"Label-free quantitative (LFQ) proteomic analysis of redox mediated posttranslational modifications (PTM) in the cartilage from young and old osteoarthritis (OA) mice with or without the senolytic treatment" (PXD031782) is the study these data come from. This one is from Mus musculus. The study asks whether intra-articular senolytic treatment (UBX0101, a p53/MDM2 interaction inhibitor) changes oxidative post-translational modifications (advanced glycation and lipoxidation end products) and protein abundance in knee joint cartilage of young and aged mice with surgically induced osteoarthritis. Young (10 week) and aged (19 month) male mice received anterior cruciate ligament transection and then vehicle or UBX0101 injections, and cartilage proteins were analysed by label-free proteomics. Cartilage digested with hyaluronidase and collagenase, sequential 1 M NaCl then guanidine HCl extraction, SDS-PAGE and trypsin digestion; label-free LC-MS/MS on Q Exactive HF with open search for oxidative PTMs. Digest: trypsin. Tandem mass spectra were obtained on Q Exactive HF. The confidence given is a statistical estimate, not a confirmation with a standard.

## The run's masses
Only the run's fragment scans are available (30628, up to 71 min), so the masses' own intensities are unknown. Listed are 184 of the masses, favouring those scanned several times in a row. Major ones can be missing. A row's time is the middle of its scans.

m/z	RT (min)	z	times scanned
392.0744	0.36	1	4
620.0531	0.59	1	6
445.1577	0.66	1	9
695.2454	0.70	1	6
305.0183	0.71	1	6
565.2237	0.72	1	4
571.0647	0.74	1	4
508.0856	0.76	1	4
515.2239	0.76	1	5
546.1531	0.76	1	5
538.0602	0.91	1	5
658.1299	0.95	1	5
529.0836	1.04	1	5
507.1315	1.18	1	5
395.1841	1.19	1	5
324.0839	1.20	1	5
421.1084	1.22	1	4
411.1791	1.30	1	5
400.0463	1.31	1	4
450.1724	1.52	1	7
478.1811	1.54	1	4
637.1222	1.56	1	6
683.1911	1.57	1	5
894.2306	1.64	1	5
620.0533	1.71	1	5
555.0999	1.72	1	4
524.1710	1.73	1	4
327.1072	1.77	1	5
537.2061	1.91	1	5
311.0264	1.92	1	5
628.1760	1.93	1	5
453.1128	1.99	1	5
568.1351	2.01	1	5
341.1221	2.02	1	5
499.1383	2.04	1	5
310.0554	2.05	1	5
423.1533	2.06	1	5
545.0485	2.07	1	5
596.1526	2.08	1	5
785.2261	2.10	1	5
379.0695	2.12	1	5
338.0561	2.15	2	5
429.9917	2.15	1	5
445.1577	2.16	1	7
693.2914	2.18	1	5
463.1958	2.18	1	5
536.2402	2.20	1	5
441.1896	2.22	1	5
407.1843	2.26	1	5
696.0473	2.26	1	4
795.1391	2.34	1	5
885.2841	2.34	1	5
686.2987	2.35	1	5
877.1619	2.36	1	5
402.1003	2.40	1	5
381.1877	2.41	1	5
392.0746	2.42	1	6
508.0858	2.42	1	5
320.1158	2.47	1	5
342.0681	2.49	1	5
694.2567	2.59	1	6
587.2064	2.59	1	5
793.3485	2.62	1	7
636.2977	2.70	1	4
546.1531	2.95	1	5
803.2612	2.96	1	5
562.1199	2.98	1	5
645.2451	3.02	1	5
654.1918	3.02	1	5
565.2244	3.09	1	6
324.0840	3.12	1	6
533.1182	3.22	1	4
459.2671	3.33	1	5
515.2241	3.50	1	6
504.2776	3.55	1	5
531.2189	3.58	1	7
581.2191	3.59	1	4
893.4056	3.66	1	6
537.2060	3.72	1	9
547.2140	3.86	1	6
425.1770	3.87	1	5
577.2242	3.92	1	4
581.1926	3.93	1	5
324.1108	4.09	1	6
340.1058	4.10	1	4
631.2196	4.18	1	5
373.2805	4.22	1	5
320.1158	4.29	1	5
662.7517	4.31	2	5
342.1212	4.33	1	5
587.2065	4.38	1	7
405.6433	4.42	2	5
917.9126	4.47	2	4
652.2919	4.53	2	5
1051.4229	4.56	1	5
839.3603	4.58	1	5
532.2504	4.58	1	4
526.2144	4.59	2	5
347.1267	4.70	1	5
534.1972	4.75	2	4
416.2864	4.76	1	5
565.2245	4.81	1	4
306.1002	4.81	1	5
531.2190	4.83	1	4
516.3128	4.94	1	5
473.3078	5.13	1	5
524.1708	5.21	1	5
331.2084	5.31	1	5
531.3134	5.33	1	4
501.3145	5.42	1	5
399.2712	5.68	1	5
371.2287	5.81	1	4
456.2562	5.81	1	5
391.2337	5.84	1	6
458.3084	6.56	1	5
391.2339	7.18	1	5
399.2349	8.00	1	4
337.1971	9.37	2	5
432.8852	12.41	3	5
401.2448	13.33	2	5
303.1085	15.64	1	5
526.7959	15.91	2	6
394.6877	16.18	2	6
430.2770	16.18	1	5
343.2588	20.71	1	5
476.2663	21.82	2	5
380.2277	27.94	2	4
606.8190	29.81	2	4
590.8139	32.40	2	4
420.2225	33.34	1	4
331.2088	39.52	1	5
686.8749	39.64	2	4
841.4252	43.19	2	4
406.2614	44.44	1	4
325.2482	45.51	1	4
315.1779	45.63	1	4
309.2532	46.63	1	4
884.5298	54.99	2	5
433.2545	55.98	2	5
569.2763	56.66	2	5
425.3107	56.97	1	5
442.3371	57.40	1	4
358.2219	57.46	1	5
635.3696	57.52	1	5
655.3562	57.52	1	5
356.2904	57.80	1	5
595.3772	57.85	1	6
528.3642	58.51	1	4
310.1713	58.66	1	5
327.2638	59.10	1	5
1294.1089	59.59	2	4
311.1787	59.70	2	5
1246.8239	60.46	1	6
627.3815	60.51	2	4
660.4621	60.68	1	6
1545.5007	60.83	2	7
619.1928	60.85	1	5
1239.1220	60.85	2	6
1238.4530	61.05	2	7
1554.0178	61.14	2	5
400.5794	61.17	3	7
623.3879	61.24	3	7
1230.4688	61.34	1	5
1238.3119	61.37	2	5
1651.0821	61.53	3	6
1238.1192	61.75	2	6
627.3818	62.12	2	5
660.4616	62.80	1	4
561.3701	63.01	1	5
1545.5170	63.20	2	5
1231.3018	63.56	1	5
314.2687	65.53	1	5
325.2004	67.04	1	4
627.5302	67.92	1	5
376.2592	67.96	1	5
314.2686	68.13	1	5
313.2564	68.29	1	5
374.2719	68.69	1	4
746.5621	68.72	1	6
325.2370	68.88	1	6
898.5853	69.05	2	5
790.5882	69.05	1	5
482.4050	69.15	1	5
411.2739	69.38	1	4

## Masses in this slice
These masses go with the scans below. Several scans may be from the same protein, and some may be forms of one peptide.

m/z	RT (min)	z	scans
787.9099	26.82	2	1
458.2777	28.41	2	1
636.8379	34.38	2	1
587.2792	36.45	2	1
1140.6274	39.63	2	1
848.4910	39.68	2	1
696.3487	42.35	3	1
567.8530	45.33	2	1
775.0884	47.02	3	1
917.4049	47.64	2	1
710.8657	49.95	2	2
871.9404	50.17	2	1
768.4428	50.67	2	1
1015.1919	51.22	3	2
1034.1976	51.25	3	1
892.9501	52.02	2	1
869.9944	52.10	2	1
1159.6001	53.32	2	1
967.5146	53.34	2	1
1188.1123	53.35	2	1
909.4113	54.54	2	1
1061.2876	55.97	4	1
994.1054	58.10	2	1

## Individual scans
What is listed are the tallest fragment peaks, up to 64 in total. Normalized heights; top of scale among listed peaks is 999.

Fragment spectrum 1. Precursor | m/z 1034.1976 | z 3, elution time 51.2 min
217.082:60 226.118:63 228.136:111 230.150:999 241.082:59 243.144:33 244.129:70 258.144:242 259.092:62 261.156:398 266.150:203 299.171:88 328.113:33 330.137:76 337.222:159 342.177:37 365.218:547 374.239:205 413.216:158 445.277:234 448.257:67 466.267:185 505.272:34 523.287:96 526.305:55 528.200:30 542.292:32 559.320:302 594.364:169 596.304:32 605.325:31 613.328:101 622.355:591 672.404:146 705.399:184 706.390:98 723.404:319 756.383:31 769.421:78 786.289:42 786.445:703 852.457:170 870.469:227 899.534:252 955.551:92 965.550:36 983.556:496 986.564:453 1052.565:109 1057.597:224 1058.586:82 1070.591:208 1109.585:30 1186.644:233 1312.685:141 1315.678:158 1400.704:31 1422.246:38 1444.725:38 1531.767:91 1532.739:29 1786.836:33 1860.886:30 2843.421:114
What it could be:
- [Carbamidomethyl]-TVPPAVTGVTFLSGGQSEEEASINLNAINK (low, 55%)
Source protein: Fructose-bisphosphate aldolase A (Aldoa, P05064), if the peptide is right
Annotation:
- 261.156: y2
- 374.239: y3
- 445.277: y4
- 559.320: y5
- 672.404: y6
- 786.445: y7
- 899.534: y8
- 986.564: y9
- 1057.597: y10
- 1186.644: y11
- 1315.678: y12
- 1444.725: y13
- 1531.767: y14
- 1860.886: y18
- 2843.421: y28
- 258.144: b2
- 523.287: b5
- 622.355: b6
- 723.404: b7
- 243.144: y2-H2O
- 244.129: y2-NH3
- 542.292: y5-NH3
- 769.421: y7-NH3
- 505.272: b5-H2O
- 705.399: b7-H2O
- 230.150: a2
- 594.364: a6
- 217.082: internal SE
- 228.136: internal IN
- 241.082: internal EE-H2O
- 259.092: internal EE
- 266.150: internal PPA
- 299.171: internal LNA
- 342.177: internal NLN
- 365.218: internal VPPA
- 413.216: internal NLNA
- 466.267: internal PPAVT

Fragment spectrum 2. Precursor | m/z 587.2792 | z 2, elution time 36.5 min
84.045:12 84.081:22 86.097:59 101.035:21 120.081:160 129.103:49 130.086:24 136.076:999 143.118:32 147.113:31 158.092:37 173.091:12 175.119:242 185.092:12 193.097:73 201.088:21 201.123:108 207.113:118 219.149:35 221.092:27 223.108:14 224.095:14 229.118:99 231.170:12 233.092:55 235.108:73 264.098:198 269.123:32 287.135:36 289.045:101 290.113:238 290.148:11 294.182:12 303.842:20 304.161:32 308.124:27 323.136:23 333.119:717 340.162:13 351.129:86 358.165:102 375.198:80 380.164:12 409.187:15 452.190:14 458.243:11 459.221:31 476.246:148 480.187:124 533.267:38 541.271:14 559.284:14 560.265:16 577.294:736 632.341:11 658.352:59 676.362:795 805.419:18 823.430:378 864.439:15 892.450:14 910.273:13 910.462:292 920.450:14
What it could be:
- [Carbamyl]-GYSFVTTAER (high, 90%)
Source protein: Actin, alpha skeletal muscle (Acta1, P68134) (or a close relative)
Annotation:
- 175.119: y1
- 304.161: y2
- 375.198: y3
- 476.246: y4
- 577.294: y5
- 676.362: y6
- 823.430: y7
- 910.462: y8
- 101.035: b1
- 264.098: b2
- 351.129: b3
- 158.092: y1-NH3
- 287.135: y2-NH3
- 459.221: y4-NH3
- 559.284: y5-H2O
- 560.265: y5-NH3
- 658.352: y6-H2O
- 805.419: y7-H2O
- 892.450: y8-H2O
- 333.119: b3-H2O
- 480.187: b4-H2O
- 323.136: a3
- 173.091: internal TA
- 201.088: internal AE
- 201.123: internal VT
- 207.113: internal SF-CO
- 235.108: internal SF
- 84.045: E-H2O immonium
- 120.081: F immonium
- 136.076: Y immonium

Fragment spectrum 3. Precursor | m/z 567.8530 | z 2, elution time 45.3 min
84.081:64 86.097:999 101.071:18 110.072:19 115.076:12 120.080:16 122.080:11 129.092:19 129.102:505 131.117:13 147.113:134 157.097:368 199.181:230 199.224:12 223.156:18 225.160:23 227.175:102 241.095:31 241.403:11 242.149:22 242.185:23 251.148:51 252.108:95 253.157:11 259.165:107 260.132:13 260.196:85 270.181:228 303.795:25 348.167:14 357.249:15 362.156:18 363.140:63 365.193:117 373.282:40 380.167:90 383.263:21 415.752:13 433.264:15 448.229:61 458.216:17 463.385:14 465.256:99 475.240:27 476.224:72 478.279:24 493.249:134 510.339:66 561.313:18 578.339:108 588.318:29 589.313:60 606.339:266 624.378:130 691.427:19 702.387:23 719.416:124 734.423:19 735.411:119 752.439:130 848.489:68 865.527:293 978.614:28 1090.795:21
What it could be:
- [Carbamyl]-LILQNHILK (high, 90%)
Source protein: Periostin (Postn, Q62009)
Annotation:
- 147.113: y1
- 260.196: y2
- 373.282: y3
- 510.339: y4
- 624.378: y5
- 752.439: y6
- 865.527: y7
- 433.264: y7++
- 978.614: y8
- 157.097: b1
- 270.181: b2
- 383.263: b3
- 735.411: y6-NH3
- 848.489: y7-NH3
- 129.102: a1
- 242.185: a2
- 199.181: internal IL-CO
- 223.156: internal HI-CO
- 227.175: internal IL
- 242.149: internal LQ
- 251.148: internal HI
- 252.108: internal NH
- 365.193: internal NHI
- 380.167: internal QNH
- 478.279: internal NHIL
- 493.249: internal LQNH
- 84.081: K-NH3 immonium
- 86.097: L/I immonium
- 101.071: Q immonium
- 110.072: H immonium

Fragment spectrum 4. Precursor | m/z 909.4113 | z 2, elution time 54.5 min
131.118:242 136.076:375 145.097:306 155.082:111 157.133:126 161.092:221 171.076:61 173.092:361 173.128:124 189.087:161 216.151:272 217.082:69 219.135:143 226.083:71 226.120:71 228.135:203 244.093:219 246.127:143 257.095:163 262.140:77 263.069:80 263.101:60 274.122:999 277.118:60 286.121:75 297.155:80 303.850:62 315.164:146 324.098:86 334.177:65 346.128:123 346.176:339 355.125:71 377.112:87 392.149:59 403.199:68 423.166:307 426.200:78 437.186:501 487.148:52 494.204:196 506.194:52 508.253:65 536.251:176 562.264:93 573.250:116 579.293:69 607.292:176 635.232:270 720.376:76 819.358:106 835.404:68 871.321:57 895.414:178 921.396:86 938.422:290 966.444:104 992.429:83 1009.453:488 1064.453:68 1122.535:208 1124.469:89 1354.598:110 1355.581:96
What it could be:
- LC[Carbamidomethyl]YVALDFENEMATAA (very high, 99%)
Source protein: Actin, alpha skeletal muscle (Acta1, P68134) (or a close relative)
Annotation:
- 161.092: y2
- 262.140: y3
- 274.122: b2
- 437.186: b3
- 536.251: b4
- 607.292: b5
- 720.376: b6
- 835.404: b7
- 1354.598: b11
- 315.164: y4-H2O
- 246.127: a2
- 579.293: a5
- 334.177: internal YVA
- 494.204: internal C[Carbamidomethyl]YVA
- 136.076: Y immonium

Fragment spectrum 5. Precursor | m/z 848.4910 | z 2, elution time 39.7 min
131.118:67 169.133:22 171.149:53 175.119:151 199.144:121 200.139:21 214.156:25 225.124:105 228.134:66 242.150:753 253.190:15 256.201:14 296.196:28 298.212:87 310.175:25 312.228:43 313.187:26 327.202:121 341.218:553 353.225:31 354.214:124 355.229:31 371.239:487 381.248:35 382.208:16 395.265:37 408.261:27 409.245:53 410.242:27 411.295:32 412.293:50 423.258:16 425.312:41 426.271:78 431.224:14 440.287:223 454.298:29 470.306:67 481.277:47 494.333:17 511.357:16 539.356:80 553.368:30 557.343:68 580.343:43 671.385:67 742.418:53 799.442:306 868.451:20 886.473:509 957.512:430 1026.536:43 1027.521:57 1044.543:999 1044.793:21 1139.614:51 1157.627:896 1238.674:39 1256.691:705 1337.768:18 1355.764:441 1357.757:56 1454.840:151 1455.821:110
What it could be:
- IQVVVLSASGANSVPVR (very high, 99%)
Source protein: Basement membrane-specific heparan sulfate proteoglycan core protein (Hspg2, E9PZ16)
Annotation:
- 175.119: y1
- 371.239: y3
- 470.306: y4
- 557.343: y5
- 671.385: y6
- 742.418: y7
- 799.442: y8
- 886.473: y9
- 957.512: y10
- 1044.543: y11
- 1157.627: y12
- 1256.691: y13
- 1355.764: y14
- 1454.840: y15
- 242.150: b2
- 341.218: b3
- 440.287: b4
- 539.356: b5
- 354.214: y3-NH3
- 1026.536: y11-H2O
- 1027.521: y11-NH3
- 1139.614: y12-H2O
- 225.124: b2-NH3
- 423.258: b4-NH3
- 214.156: a2
- 412.293: a4
- 511.357: a5
- 171.149: internal VV-CO
- 199.144: internal VV
- 200.139: internal QV-CO
- 228.134: internal QV
- 296.196: internal VPV
- 298.212: internal VVV
- 312.228: internal VVL
- 327.202: internal QVV
- 411.295: internal VVVL
- 426.271: internal QVVV

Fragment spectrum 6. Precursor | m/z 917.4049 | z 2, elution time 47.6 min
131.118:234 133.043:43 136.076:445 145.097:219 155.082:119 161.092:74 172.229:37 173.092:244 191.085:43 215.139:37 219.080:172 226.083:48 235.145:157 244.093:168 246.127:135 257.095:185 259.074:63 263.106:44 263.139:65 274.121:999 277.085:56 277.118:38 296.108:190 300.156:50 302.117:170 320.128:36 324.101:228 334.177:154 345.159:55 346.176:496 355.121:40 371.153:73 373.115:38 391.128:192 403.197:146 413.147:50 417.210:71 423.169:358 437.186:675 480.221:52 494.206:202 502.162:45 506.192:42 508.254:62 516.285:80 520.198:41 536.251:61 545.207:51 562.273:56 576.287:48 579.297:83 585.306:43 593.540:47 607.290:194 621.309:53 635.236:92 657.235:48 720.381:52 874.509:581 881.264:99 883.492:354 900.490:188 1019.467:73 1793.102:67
Relative to scan 4, the neutral mass is about 15.99 Da heavier. Shared peaks include scan 4's b2, b3, b4, b5, b6 and y2.
What it could be:
- LC[Carbamidomethyl]YVALDFENEM[Oxidation]ATAA (high, 85%)
Source protein: Actin, alpha skeletal muscle (Acta1, P68134) (or a close relative)
Annotation:
- 161.092: y2
- 274.121: b2
- 437.186: b3
- 536.251: b4
- 607.290: b5
- 720.381: b6
- 246.127: a2
- 579.297: a5
- 300.156: internal ALD
- 302.117: internal M[Oxidation]AT-H2O
- 320.128: internal M[Oxidation]AT
- 334.177: internal YVA
- 373.115: internal NEM[Oxidation]-H2O
- 391.128: internal NEM[Oxidation]
- 423.169: internal C[Carbamidomethyl]YV
- 494.206: internal C[Carbamidomethyl]YVA
- 506.192: internal DFEN
- 133.043: C(cam) immonium
- 136.076: Y immonium

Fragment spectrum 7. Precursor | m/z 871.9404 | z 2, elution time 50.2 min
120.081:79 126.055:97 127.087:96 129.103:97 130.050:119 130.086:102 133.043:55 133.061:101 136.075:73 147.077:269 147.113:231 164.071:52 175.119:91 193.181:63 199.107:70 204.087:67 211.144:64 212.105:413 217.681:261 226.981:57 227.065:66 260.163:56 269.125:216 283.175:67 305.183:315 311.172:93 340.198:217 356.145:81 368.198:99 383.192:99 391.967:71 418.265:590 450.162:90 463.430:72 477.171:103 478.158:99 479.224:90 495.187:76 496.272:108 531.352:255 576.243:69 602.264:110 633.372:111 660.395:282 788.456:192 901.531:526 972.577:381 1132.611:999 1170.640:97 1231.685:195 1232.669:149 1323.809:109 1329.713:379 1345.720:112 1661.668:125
What it could be:
- DQGPNVC[Carbamidomethyl]ALQQ[Deamidated]ILGTK (high, 95%)
Source protein: Periostin (Postn, Q62009)
Annotation:
- 147.113: y1
- 305.183: y3
- 418.265: y4
- 531.352: y5
- 660.395: y6
- 788.456: y7
- 901.531: y8
- 972.577: y9
- 1132.611: y10
- 1231.685: y11
- 1345.720: y12
- 129.103: y1-H2O
- 130.086: y1-NH3
- 227.065: b2-NH3
- 495.187: b5-NH3
- 212.105: internal PN
- 269.125: internal GPN
- 311.172: internal PNV
- 368.198: internal GPNV
- 133.043: C(cam) immonium

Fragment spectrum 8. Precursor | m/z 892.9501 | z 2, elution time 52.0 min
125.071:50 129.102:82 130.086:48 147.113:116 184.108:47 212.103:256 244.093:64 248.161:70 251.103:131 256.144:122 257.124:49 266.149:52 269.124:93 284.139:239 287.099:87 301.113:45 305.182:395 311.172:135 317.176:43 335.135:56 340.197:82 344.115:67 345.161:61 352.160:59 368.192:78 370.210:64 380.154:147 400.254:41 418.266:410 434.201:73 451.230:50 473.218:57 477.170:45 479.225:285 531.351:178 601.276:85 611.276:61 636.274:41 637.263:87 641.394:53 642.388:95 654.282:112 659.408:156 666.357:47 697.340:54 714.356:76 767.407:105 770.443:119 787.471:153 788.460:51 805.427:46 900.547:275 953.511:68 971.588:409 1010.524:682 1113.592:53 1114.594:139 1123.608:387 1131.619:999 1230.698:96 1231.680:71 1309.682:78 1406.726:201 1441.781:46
Compared with scan 7, this peptide measures about 42.02 Da heavier. The peaks in common include scan 7's y1, y3, y4 and y5.
What it could be:
- [Carbamyl]-DQGPNVC[Carbamidomethyl]ALQQILGTK (moderate, 75%)
Source protein: Periostin (Postn, Q62009), if the peptide is right
Annotation:
- 147.113: y1
- 248.161: y2
- 305.182: y3
- 418.266: y4
- 531.351: y5
- 659.408: y6
- 787.471: y7
- 900.547: y8
- 971.588: y9
- 1131.619: y10
- 1441.781: y13
- 287.099: b2
- 654.282: b6
- 129.102: y1-H2O
- 130.086: y1-NH3
- 400.254: y4-H2O
- 641.394: y6-H2O
- 642.388: y6-NH3
- 770.443: y7-NH3
- 1114.594: y10-NH3
- 805.427: y15-NH3++
- 636.274: b6-H2O
- 637.263: b6-NH3
- 184.108: internal PN-CO
- 212.103: internal PN
- 257.124: internal QQ
- 269.124: internal GPN
- 311.172: internal PNV
- 345.161: internal C[Carbamidomethyl]AL
- 368.192: internal GPNV
- 370.210: internal LQQ
- 473.218: internal C[Carbamidomethyl]ALQ

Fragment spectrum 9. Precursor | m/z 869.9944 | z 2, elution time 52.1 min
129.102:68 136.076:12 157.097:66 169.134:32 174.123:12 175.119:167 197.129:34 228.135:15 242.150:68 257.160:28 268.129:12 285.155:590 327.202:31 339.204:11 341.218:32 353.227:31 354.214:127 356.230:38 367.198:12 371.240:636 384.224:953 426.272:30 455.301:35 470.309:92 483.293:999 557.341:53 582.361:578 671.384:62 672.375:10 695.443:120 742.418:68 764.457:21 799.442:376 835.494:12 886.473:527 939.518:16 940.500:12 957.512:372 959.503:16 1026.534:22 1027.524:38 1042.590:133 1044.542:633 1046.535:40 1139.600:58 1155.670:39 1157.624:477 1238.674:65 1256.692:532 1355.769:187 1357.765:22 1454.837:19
Against scan 5, this peptide measures about 43.01 Da heavier. Shared peaks include scan 5's y8, y9, y10, y11, y12, y13, y14 and y15. Moved by the same mass: that scan's b2 to 285.155, b3 to 384.224, b4 to 483.293, b5 to 582.361.
What it could be:
- [Carbamyl]-IQVVVLSASGANSVPVR (high, 90%)
Source protein: Basement membrane-specific heparan sulfate proteoglycan core protein (Hspg2, E9PZ16)
Annotation:
- 175.119: y1
- 371.240: y3
- 470.309: y4
- 557.341: y5
- 671.384: y6
- 742.418: y7
- 799.442: y8
- 886.473: y9
- 957.512: y10
- 1044.542: y11
- 1157.624: y12
- 1256.692: y13
- 1355.769: y14
- 1454.837: y15
- 157.097: b1
- 285.155: b2
- 384.224: b3
- 483.293: b4
- 582.361: b5
- 695.443: b6
- 353.227: y3-H2O
- 354.214: y3-NH3
- 1026.534: y11-H2O
- 1027.524: y11-NH3
- 1238.674: y13-H2O
- 268.129: b2-NH3
- 367.198: b3-NH3
- 129.102: a1
- 257.160: a2
- 356.230: a3
- 455.301: a4
- 169.134: internal VP-CO
- 197.129: internal VP
- 228.135: internal QV
- 327.202: internal QVV
- 426.272: internal QVVV

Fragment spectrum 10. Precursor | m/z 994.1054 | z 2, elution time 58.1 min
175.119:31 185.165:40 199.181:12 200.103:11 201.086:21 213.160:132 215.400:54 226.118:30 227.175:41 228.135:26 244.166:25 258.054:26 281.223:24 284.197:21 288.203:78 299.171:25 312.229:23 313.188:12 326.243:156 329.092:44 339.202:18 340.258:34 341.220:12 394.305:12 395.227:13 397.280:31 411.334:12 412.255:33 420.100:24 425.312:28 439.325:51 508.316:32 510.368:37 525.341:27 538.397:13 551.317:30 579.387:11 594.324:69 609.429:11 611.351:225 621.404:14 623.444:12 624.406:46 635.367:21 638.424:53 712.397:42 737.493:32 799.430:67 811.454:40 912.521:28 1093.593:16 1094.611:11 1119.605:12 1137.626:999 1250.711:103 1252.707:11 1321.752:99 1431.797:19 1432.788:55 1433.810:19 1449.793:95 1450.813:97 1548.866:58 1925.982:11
What it could be:
- VLLLVQALPQISTPPEIR (very high, 99%)
Source protein: Basement membrane-specific heparan sulfate proteoglycan core protein (Hspg2, E9PZ16)
Annotation:
- 175.119: y1
- 288.203: y2
- 611.351: y5
- 712.397: y6
- 799.430: y7
- 912.521: y8
- 1137.626: y10
- 1250.711: y11
- 1321.752: y12
- 1449.793: y13
- 1548.866: y14
- 213.160: b2
- 326.243: b3
- 439.325: b4
- 538.397: b5
- 737.493: b7
- 594.324: y5-NH3
- 1431.797: y13-H2O
- 1432.788: y13-NH3
- 185.165: a2
- 411.334: a4
- 199.181: internal LL-CO
- 200.103: internal QA
- 226.118: internal PQ
- 227.175: internal LL
- 228.135: internal VQ
- 299.171: internal VQA
- 313.188: internal QAL
- 339.202: internal LPQ
- 340.258: internal LLL
- 341.220: internal LVQ
- 412.255: internal LVQA

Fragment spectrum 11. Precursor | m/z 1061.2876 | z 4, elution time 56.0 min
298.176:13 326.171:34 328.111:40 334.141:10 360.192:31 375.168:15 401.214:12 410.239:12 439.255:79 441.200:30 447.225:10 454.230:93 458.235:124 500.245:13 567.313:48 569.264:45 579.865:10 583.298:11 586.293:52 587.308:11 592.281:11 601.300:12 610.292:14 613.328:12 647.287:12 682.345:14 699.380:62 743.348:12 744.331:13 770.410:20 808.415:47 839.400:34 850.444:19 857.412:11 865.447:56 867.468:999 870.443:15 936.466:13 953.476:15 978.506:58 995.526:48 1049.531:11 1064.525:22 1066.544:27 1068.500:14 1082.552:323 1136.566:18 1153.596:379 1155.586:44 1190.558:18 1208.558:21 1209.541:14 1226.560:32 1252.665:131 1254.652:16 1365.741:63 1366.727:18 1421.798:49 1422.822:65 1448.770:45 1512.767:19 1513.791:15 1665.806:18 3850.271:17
What it could be:
- YTLSYTAGPQGSPLLDPDIQITGNNIM[Oxidation]LVASQPALQGPER (high, 90%)
Source protein: Basement membrane-specific heparan sulfate proteoglycan core protein (Hspg2, E9PZ16)
Annotation:
- 401.214: y3
- 458.235: y4
- 586.293: y5
- 699.380: y6
- 770.410: y7
- 867.468: y8
- 995.526: y9
- 1082.552: y10
- 1153.596: y11
- 1252.665: y12
- 1365.741: y13
- 1512.767: y14
- 870.443: y16++
- 857.412: b8
- 1226.560: b12
- 569.264: y5-NH3
- 682.345: y6-NH3
- 850.444: y8-NH3
- 978.506: y9-NH3
- 1136.566: y11-NH3
- 360.192: b3-H2O
- 447.225: b4-H2O
- 610.292: b5-H2O
- 839.400: b8-H2O
- 1208.558: b12-H2O
- 1209.541: b12-NH3
- 298.176: internal SPL
- 326.171: internal LDP
- 328.111: internal DPD
- 375.168: internal NIM[Oxidation]
- 410.239: internal QPAL
- 439.255: internal PLLD
- 441.200: internal LDPD
- 454.230: internal PDIQ
- 567.313: internal PDIQI

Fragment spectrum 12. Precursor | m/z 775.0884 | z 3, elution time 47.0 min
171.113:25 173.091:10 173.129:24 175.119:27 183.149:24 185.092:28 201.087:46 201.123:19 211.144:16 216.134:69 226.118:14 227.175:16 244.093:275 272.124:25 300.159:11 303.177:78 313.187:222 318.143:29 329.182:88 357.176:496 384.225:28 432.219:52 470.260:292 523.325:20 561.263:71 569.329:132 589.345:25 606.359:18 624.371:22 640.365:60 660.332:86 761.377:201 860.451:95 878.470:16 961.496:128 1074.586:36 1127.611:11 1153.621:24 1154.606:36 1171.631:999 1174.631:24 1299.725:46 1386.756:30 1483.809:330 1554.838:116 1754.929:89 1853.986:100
What it could be:
- [Carbamyl]-AELLVAEAPSKPITVTVEEQR (high, 90%)
Source protein: Basement membrane-specific heparan sulfate proteoglycan core protein (Hspg2, E9PZ16)
Annotation:
- 175.119: y1
- 303.177: y2
- 432.219: y3
- 561.263: y4
- 660.332: y5
- 761.377: y6
- 860.451: y7
- 961.496: y8
- 1074.586: y9
- 1171.631: y10
- 1299.725: y11
- 1386.756: y12
- 1483.809: y13
- 1554.838: y14
- 1754.929: y16
- 1853.986: y17
- 244.093: b2
- 357.176: b3
- 470.260: b4
- 569.329: b5
- 640.365: b6
- 1153.621: y10-H2O
- 1154.606: y10-NH3
- 329.182: a3
- 171.113: internal VA
- 173.091: internal AE-CO
- 173.129: internal TV-CO
- 183.149: internal PI-CO
- 185.092: internal PS
- 201.087: internal AE
- 201.123: internal TV
- 211.144: internal PI
- 216.134: internal SK
- 227.175: internal LL
- 272.124: internal AEA
- 313.187: internal PSK
- 384.225: internal APSK
- 523.325: internal PSKPI
- 624.371: internal PSKPIT

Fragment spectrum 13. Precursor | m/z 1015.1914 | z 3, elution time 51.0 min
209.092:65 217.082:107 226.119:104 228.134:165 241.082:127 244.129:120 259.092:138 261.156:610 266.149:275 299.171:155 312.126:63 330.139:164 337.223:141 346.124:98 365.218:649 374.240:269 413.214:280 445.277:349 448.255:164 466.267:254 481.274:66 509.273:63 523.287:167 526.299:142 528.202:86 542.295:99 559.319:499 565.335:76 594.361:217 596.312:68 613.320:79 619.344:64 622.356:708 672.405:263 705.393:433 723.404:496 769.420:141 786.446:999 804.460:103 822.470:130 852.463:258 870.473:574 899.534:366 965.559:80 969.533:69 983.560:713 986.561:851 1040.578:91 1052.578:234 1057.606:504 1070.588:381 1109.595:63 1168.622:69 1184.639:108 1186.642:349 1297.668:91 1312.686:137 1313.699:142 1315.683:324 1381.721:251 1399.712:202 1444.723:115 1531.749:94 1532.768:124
What it could be:
- TVPPAVTGVTFLSGGQSEEEASINLNAINK (very high, 99%)
Source protein: Fructose-bisphosphate aldolase A (Aldoa, P05064)
Annotation:
- 261.156: y2
- 374.240: y3
- 445.277: y4
- 559.319: y5
- 672.405: y6
- 786.446: y7
- 899.534: y8
- 986.561: y9
- 1057.606: y10
- 1186.642: y11
- 1315.683: y12
- 1444.723: y13
- 1531.749: y14
- 466.267: b5
- 565.335: b6
- 723.404: b8
- 822.470: b9
- 1070.588: b11
- 244.129: y2-NH3
- 542.295: y5-NH3
- 769.420: y7-NH3
- 969.533: y9-NH3
- 1040.578: y10-NH3
- 1168.622: y11-H2O
- 1297.668: y12-H2O
- 448.255: b5-H2O
- 705.393: b8-H2O
- 804.460: b9-H2O
- 1052.578: b11-H2O
- 217.082: internal SE
- 228.134: internal IN
- 241.082: internal EE-H2O
- 259.092: internal EE
- 266.149: internal PPA
- 299.171: internal LNA
- 330.139: internal SGGQ
- 346.124: internal SEE
- 365.218: internal VPPA
- 413.214: internal NLNA
- 523.287: internal PPAVTG

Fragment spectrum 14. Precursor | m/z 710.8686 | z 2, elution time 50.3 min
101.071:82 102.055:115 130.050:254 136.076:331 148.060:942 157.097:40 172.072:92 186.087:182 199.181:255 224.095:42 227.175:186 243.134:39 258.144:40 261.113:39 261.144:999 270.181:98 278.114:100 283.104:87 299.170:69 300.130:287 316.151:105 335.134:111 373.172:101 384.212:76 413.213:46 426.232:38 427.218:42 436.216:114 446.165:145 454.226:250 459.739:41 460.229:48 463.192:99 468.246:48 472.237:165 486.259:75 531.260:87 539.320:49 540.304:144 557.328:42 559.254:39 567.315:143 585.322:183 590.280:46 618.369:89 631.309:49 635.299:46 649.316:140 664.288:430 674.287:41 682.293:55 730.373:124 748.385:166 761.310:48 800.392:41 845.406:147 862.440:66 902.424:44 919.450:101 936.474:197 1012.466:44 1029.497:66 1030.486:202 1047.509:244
What it could be:
- VGLSDLYNGQILE (very high, 99%)
Source protein: Periostin (Postn, Q62009)
Annotation:
- 148.060: y1
- 261.144: y2
- 157.097: b2
- 270.181: b3
- 472.237: b5
- 585.322: b6
- 748.385: b7
- 919.450: b9
- 1047.509: b10
- 130.050: y1-H2O
- 243.134: y2-H2O
- 454.226: b5-H2O
- 567.315: b6-H2O
- 730.373: b7-H2O
- 845.406: b8-NH3
- 902.424: b9-NH3
- 1029.497: b10-H2O
- 1030.486: b10-NH3
- 557.328: a6
- 172.072: internal NG
- 186.087: internal GQ
- 199.181: internal IL-CO
- 227.175: internal IL
- 258.144: internal GLS
- 278.114: internal YN
- 299.170: internal GQI
- 300.130: internal NGQ
- 316.151: internal LSD
- 335.134: internal YNG
- 373.172: internal GLSD
- 413.213: internal NGQI
- 463.192: internal YNGQ
- 101.071: Q immonium
- 102.055: E immonium
- 136.076: Y immonium

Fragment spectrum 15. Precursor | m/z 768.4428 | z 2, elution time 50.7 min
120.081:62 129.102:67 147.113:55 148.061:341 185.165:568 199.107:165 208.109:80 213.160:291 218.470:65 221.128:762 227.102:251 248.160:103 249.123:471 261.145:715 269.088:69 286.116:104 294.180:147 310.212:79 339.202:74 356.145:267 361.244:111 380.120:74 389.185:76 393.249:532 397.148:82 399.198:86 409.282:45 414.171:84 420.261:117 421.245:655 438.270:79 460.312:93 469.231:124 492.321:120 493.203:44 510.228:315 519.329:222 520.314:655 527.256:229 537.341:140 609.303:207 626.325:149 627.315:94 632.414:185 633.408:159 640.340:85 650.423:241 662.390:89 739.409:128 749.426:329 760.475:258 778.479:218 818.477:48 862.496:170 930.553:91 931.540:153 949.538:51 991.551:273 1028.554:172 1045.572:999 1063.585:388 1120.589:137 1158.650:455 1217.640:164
What it could be:
- QPLVVLQGNNIVLE (very high, 99%)
Source protein: Basement membrane-specific heparan sulfate proteoglycan core protein (Hspg2, E9PZ16)
Annotation:
- 148.061: y1
- 261.145: y2
- 339.202: b3
- 438.270: b4
- 537.341: b5
- 650.423: b6
- 778.479: b7
- 949.538: b9
- 1063.585: b10
- 208.109: b2-H2O
- 420.261: b4-H2O
- 421.245: b4-NH3
- 519.329: b5-H2O
- 520.314: b5-NH3
- 632.414: b6-H2O
- 760.475: b7-H2O
- 818.477: b8-NH3
- 931.540: b9-H2O
- 1045.572: b10-H2O
- 1158.650: b11-H2O
- 185.165: internal LV-CO
- 213.160: internal LV
- 286.116: internal GNN
- 310.212: internal PLV
- 399.198: internal GNNI
- 409.282: internal PLVV
- 414.171: internal QGNN

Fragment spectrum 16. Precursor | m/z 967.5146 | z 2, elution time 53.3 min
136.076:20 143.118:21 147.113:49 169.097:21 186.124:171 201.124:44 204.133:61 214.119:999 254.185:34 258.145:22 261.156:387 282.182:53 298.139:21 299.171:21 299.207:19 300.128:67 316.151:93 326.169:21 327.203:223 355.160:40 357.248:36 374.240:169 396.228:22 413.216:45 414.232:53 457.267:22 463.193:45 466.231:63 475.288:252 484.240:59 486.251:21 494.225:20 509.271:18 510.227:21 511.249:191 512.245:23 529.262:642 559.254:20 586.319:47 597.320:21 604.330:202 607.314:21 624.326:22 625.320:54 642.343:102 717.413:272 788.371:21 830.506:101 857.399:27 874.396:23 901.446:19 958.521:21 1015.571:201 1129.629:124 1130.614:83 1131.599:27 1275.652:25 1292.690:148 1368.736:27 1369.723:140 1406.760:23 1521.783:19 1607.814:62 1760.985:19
What it could be:
- [Carbamidomethyl]-VGLSDLYNGQILETIGGK (moderate, 70%)
Source protein: Periostin (Postn, Q62009), if the peptide is right
Annotation:
- 147.113: y1
- 204.133: y2
- 261.156: y3
- 374.240: y4
- 475.288: y5
- 604.330: y6
- 717.413: y7
- 830.506: y8
- 1015.571: y10
- 1129.629: y11
- 1292.690: y12
- 1607.814: y15
- 214.119: b2
- 327.203: b3
- 414.232: b4
- 529.262: b5
- 642.343: b6
- 586.319: y6-H2O
- 1275.652: y12-NH3
- 396.228: b4-H2O
- 511.249: b5-H2O
- 901.446: b8-H2O
- 186.124: a2
- 299.207: a3
- 201.124: internal LS
- 258.145: internal GLS
- 298.139: internal LSD-H2O
- 299.171: internal GQI
- 300.128: internal NGQ
- 316.151: internal LSD
- 413.216: internal NGQI
- 457.267: internal ILET
- 463.193: internal YNGQ
- 136.076: Y immonium

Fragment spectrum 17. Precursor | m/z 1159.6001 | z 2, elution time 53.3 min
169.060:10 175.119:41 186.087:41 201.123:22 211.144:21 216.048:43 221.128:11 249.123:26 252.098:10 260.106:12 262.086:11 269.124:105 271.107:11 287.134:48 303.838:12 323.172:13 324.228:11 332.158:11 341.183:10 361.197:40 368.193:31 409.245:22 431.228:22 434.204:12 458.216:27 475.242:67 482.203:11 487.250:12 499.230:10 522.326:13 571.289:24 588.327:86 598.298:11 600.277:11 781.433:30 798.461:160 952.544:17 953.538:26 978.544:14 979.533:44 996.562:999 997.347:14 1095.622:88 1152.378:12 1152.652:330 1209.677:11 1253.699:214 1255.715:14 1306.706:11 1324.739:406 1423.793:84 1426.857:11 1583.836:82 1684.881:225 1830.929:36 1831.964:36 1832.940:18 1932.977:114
What it could be:
- GQTVTFTC[Carbamidomethyl]VATGVPTPIINWR (very high, 99%)
Source protein: Basement membrane-specific heparan sulfate proteoglycan core protein (Hspg2, E9PZ16)
Annotation:
- 175.119: y1
- 361.197: y2
- 475.242: y3
- 588.327: y4
- 798.461: y6
- 996.562: y8
- 1095.622: y9
- 1152.652: y10
- 1253.699: y11
- 1324.739: y12
- 1423.793: y13
- 1583.836: y14
- 1684.881: y15
- 1831.964: y16
- 186.087: b2
- 287.134: b3
- 487.250: b5
- 458.216: y3-NH3
- 781.433: y6-NH3
- 978.544: y8-H2O
- 979.533: y8-NH3
- 169.060: b2-NH3
- 269.124: b3-H2O
- 368.193: b4-H2O
- 201.123: internal TV
- 211.144: internal PI
- 221.128: internal TF-CO
- 249.123: internal TF
- 260.106: internal C[Carbamidomethyl]V
- 262.086: internal TC[Carbamidomethyl]
- 324.228: internal PII
- 409.245: internal PTPI
- 522.326: internal PTPII

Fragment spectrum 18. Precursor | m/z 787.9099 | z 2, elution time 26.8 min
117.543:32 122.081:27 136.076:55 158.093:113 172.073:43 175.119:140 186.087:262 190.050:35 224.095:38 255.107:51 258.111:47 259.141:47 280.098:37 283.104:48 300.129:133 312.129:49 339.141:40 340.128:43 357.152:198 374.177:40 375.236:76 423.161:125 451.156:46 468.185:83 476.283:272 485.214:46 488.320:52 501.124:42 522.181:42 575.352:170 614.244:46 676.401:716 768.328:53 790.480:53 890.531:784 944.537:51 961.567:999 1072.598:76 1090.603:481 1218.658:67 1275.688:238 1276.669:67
What it could be:
- [Carbamidomethyl]-AGNGQEATITVTVTR (low, 55%)
Source protein: Basement membrane-specific heparan sulfate proteoglycan core protein (Hspg2, E9PZ16), if the peptide is right
Annotation:
- 175.119: y1
- 375.236: y3
- 476.283: y4
- 575.352: y5
- 676.401: y6
- 890.531: y8
- 961.567: y9
- 1090.603: y10
- 1218.658: y11
- 1275.688: y12
- 186.087: b2
- 300.129: b3
- 357.152: b4
- 485.214: b5
- 259.141: y2-NH3
- 944.537: y9-NH3
- 1072.598: y10-H2O
- 283.104: b3-NH3
- 339.141: b4-H2O
- 340.128: b4-NH3
- 468.185: b5-NH3
- 768.328: b8-H2O
- 158.093: a2
- 172.073: internal GN
- 258.111: internal QE

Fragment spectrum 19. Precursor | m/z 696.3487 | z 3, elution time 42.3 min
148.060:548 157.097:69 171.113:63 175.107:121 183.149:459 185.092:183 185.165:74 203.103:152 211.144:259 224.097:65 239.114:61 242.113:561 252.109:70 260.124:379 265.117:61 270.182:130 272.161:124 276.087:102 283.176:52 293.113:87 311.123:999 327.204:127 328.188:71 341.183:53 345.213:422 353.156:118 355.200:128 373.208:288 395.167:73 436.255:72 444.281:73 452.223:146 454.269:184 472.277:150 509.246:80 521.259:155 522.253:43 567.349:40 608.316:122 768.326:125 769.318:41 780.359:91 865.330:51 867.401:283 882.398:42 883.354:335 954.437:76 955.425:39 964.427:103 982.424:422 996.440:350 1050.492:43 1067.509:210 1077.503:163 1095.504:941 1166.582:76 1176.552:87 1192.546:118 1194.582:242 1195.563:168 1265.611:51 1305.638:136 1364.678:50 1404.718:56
What it could be:
- TTGIVLDSGDGVTHNVPIYE (high, 90%)
Source protein: Actin, alpha skeletal muscle (Acta1, P68134) (or a close relative)
Annotation:
- 148.060: y1
- 311.123: y2
- 521.259: y4
- 203.103: b2
- 260.124: b3
- 373.208: b4
- 472.277: b5
- 293.113: y2-H2O
- 185.092: b2-H2O
- 242.113: b3-H2O
- 355.200: b4-H2O
- 454.269: b5-H2O
- 567.349: b6-H2O
- 175.107: a2
- 345.213: a4
- 444.281: a5
- 270.182: internal GIV
- 272.161: internal TGI
- 328.188: internal VLD
- 353.156: internal THN
- 452.223: internal VTHN

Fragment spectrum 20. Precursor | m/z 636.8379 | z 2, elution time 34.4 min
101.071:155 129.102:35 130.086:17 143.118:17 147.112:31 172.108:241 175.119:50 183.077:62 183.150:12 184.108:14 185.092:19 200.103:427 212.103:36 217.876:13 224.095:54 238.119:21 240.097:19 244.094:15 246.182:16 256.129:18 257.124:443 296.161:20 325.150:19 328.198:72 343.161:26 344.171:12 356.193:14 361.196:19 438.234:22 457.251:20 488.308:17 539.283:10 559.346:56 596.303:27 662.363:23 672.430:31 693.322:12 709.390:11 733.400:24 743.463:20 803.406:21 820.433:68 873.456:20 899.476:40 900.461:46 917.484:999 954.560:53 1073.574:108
What it could be:
- [Carbamidomethyl]-AAGVPSASITWR (moderate, 70%)
Source protein: Basement membrane-specific heparan sulfate proteoglycan core protein (Hspg2, E9PZ16), if the peptide is right
Annotation:
- 175.119: y1
- 361.196: y2
- 662.363: y5
- 733.400: y6
- 820.433: y7
- 917.484: y8
- 1073.574: y10
- 200.103: b2
- 257.124: b3
- 356.193: b4
- 344.171: y2-NH3
- 803.406: y7-NH3
- 899.476: y8-H2O
- 900.461: y8-NH3
- 101.071: a1
- 172.108: a2
- 328.198: a4
- 185.092: internal PS
- 238.119: internal PSA-H2O
- 256.129: internal PSA
- 343.161: internal PSAS

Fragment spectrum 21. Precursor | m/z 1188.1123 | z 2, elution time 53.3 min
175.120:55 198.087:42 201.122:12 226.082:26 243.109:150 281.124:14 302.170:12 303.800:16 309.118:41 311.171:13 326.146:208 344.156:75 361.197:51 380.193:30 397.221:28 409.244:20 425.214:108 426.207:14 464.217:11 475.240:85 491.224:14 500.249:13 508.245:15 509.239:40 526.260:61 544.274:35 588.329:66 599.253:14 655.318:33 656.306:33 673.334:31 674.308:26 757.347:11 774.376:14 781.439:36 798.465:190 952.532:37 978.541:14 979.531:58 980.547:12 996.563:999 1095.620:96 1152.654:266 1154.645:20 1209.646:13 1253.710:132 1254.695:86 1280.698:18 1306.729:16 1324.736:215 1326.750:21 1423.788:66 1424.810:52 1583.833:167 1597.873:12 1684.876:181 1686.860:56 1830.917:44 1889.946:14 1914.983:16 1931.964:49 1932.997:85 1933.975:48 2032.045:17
Compared with scan 17, this peptide measures about 57.02 Da heavier. Recurring here: that scan's y8, y9, y10, y11, y12, y13, y14 and y15. Shifted by that mass: that scan's b2 to 243.109, b3 to 344.156, b5 to 544.274.
What it could be:
- [Carbamidomethyl]-GQTVTFTC[Carbamidomethyl]VATGVPTPIINWR (low, 60%)
Source protein: Basement membrane-specific heparan sulfate proteoglycan core protein (Hspg2, E9PZ16), if the peptide is right
Annotation:
- 175.120: y1
- 361.197: y2
- 475.240: y3
- 588.329: y4
- 798.465: y6
- 996.563: y8
- 1095.620: y9
- 1152.654: y10
- 1253.710: y11
- 1324.736: y12
- 1423.788: y13
- 1583.833: y14
- 1684.876: y15
- 1932.997: y17
- 2032.045: y18
- 243.109: b2
- 344.156: b3
- 544.274: b5
- 781.439: y6-NH3
- 978.541: y8-H2O
- 979.531: y8-NH3
- 1306.729: y12-H2O
- 1914.983: y17-H2O
- 226.082: b2-NH3
- 326.146: b3-H2O
- 425.214: b4-H2O
- 426.207: b4-NH3
- 526.260: b5-H2O
- 673.334: b6-H2O
- 674.308: b6-NH3
- 774.376: b7-H2O
- 201.122: internal TV
- 302.170: internal TVT
- 409.244: internal PTPI

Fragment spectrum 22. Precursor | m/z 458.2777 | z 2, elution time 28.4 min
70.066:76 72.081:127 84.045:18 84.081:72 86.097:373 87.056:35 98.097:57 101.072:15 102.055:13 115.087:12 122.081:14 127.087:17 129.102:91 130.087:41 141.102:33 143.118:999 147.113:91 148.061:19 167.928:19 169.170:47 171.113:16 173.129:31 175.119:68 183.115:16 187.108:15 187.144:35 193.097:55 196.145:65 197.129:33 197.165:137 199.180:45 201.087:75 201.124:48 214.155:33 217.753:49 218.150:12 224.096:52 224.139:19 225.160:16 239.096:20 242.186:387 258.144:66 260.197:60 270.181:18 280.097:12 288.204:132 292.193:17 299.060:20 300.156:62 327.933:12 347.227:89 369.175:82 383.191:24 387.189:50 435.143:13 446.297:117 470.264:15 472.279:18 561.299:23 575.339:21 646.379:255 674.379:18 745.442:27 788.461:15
What it could be:
- [Carbamidomethyl]-LVAEVSLK (high, 90%)
Source protein: Protein-glutamine gamma-glutamyltransferase 2 (Tgm2, P21981)
Annotation:
- 147.113: y1
- 260.197: y2
- 347.227: y3
- 446.297: y4
- 575.339: y5
- 646.379: y6
- 745.442: y7
- 171.113: b1
- 270.181: b2
- 470.264: b4
- 129.102: y1-H2O
- 130.087: y1-NH3
- 143.118: a1
- 242.186: a2
- 173.129: internal SL-CO
- 183.115: internal SL-H2O
- 187.108: internal VS
- 201.087: internal AE
- 201.124: internal SL
- 300.156: internal VAE
- 387.189: internal AEVS
- 72.081: V immonium
- 84.045: E-H2O immonium
- 84.081: K-NH3 immonium
- 86.097: L/I immonium
- 102.055: E immonium

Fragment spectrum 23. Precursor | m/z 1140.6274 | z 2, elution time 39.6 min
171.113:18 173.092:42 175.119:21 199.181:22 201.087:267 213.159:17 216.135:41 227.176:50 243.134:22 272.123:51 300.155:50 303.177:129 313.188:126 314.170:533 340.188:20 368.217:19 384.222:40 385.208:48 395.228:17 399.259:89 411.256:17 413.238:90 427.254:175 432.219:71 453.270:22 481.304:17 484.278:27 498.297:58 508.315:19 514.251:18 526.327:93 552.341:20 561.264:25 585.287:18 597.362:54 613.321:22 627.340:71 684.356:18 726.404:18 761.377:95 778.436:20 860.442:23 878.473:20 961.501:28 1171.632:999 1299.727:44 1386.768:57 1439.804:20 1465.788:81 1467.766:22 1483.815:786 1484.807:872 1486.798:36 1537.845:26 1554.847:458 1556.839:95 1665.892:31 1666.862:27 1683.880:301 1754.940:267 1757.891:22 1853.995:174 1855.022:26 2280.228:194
Against scan 12, the neutral mass is about 43.00 Da lighter. Recurring here: that scan's y8, y10, y11, y12, y13, y14, y16 and y17. Moved by the same mass: scan 12's b2 to 201.087, b3 to 314.170, b4 to 427.254, b5 to 526.327, b6 to 597.362.
What it could be:
- AELLVAEAPSKPITVTVEEQR (very high, 99%)
Source protein: Basement membrane-specific heparan sulfate proteoglycan core protein (Hspg2, E9PZ16)
Annotation:
- 175.119: y1
- 303.177: y2
- 432.219: y3
- 561.264: y4
- 761.377: y6
- 860.442: y7
- 961.501: y8
- 1171.632: y10
- 1299.727: y11
- 1386.768: y12
- 1483.815: y13
- 1554.847: y14
- 1683.880: y15
- 1754.940: y16
- 1853.995: y17
- 201.087: b2
- 314.170: b3
- 427.254: b4
- 526.327: b5
- 597.362: b6
- 726.404: b7
- 1465.788: y13-H2O
- 1665.892: y15-H2O
- 1666.862: y15-NH3
- 508.315: b5-H2O
- 173.092: a2
- 399.259: a4
- 171.113: internal VA
- 199.181: internal LL-CO
- 213.159: internal LV
- 216.135: internal SK
- 227.176: internal LL
- 243.134: internal EL
- 272.123: internal AEA
- 300.155: internal VAE
- 313.188: internal PSK
- 384.222: internal APSK
- 413.238: internal LVAE
- 1484.807: y13 isotope

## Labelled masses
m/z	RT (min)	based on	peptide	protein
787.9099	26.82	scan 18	[Carbamidomethyl]-AGNGQEATITVTVTR (uncertain)	Hspg2, if the peptide is right
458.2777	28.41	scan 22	[Carbamidomethyl]-LVAEVSLK	Tgm2
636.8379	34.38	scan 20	[Carbamidomethyl]-AAGVPSASITWR (uncertain)	Hspg2, if the peptide is right
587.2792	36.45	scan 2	[Carbamyl]-GYSFVTTAER	Acta1 (or a close relative)
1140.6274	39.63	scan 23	AELLVAEAPSKPITVTVEEQR	Hspg2
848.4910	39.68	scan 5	IQVVVLSASGANSVPVR	Hspg2
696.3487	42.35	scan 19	TTGIVLDSGDGVTHNVPIYE	Acta1 (or a close relative)
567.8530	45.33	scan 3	[Carbamyl]-LILQNHILK	Postn
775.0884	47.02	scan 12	[Carbamyl]-AELLVAEAPSKPITVTVEEQR	Hspg2
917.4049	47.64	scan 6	LC[Carbamidomethyl]YVALDFENEM[Oxidation]ATAA	Acta1 (or a close relative)
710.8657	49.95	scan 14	VGLSDLYNGQILE	Postn
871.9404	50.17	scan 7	DQGPNVC[Carbamidomethyl]ALQQ[Deamidated]ILGTK	Postn
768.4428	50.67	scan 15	QPLVVLQGNNIVLE	Hspg2
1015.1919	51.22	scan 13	TVPPAVTGVTFLSGGQSEEEASINLNAINK	Aldoa
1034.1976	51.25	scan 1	[Carbamidomethyl]-TVPPAVTGVTFLSGGQSEEEASINLNAINK (uncertain)	Aldoa, if the peptide is right
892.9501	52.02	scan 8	[Carbamyl]-DQGPNVC[Carbamidomethyl]ALQQILGTK (uncertain)	Postn, if the peptide is right
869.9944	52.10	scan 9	[Carbamyl]-IQVVVLSASGANSVPVR	Hspg2
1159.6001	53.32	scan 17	GQTVTFTC[Carbamidomethyl]VATGVPTPIINWR	Hspg2
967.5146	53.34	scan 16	[Carbamidomethyl]-VGLSDLYNGQILETIGGK (uncertain)	Postn, if the peptide is right
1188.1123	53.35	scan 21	[Carbamidomethyl]-GQTVTFTC[Carbamidomethyl]VATGVPTPIINWR (uncertain)	Hspg2, if the peptide is right
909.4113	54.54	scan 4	LC[Carbamidomethyl]YVALDFENEMATAA	Acta1 (or a close relative)
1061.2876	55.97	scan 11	YTLSYTAGPQGSPLLDPDIQITGNNIM[Oxidation]LVASQPALQGPER	Hspg2
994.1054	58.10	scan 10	VLLLVQALPQISTPPEIR	Hspg2

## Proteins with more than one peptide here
- Scans 2, 4, 6 and 19: 3 peptides of Actin, alpha skeletal muscle (Acta1, P68134). These scans cover residues 150-169, 199-208 and 218-233 of its 377 residues. Each could also come from a close relative.
- Scans 3, 7 and 14: 3 peptides of Periostin (Postn, Q62009). These scans cover residues 40-55, 429-437 and 440-452 of its 838 residues. Scans 8 and 16 may belong here too.
- Scans 5, 9, 10, 11, 12, 15, 17 and 23: 6 peptides of Basement membrane-specific heparan sulfate proteoglycan core protein (Hspg2, E9PZ16). These scans cover residues 421-441, 1027-1040, 1417-1456, 1758-1778, 2037-2053 and 3564-3581 of its 4383 residues. Scans 18, 20 and 21 may belong here too.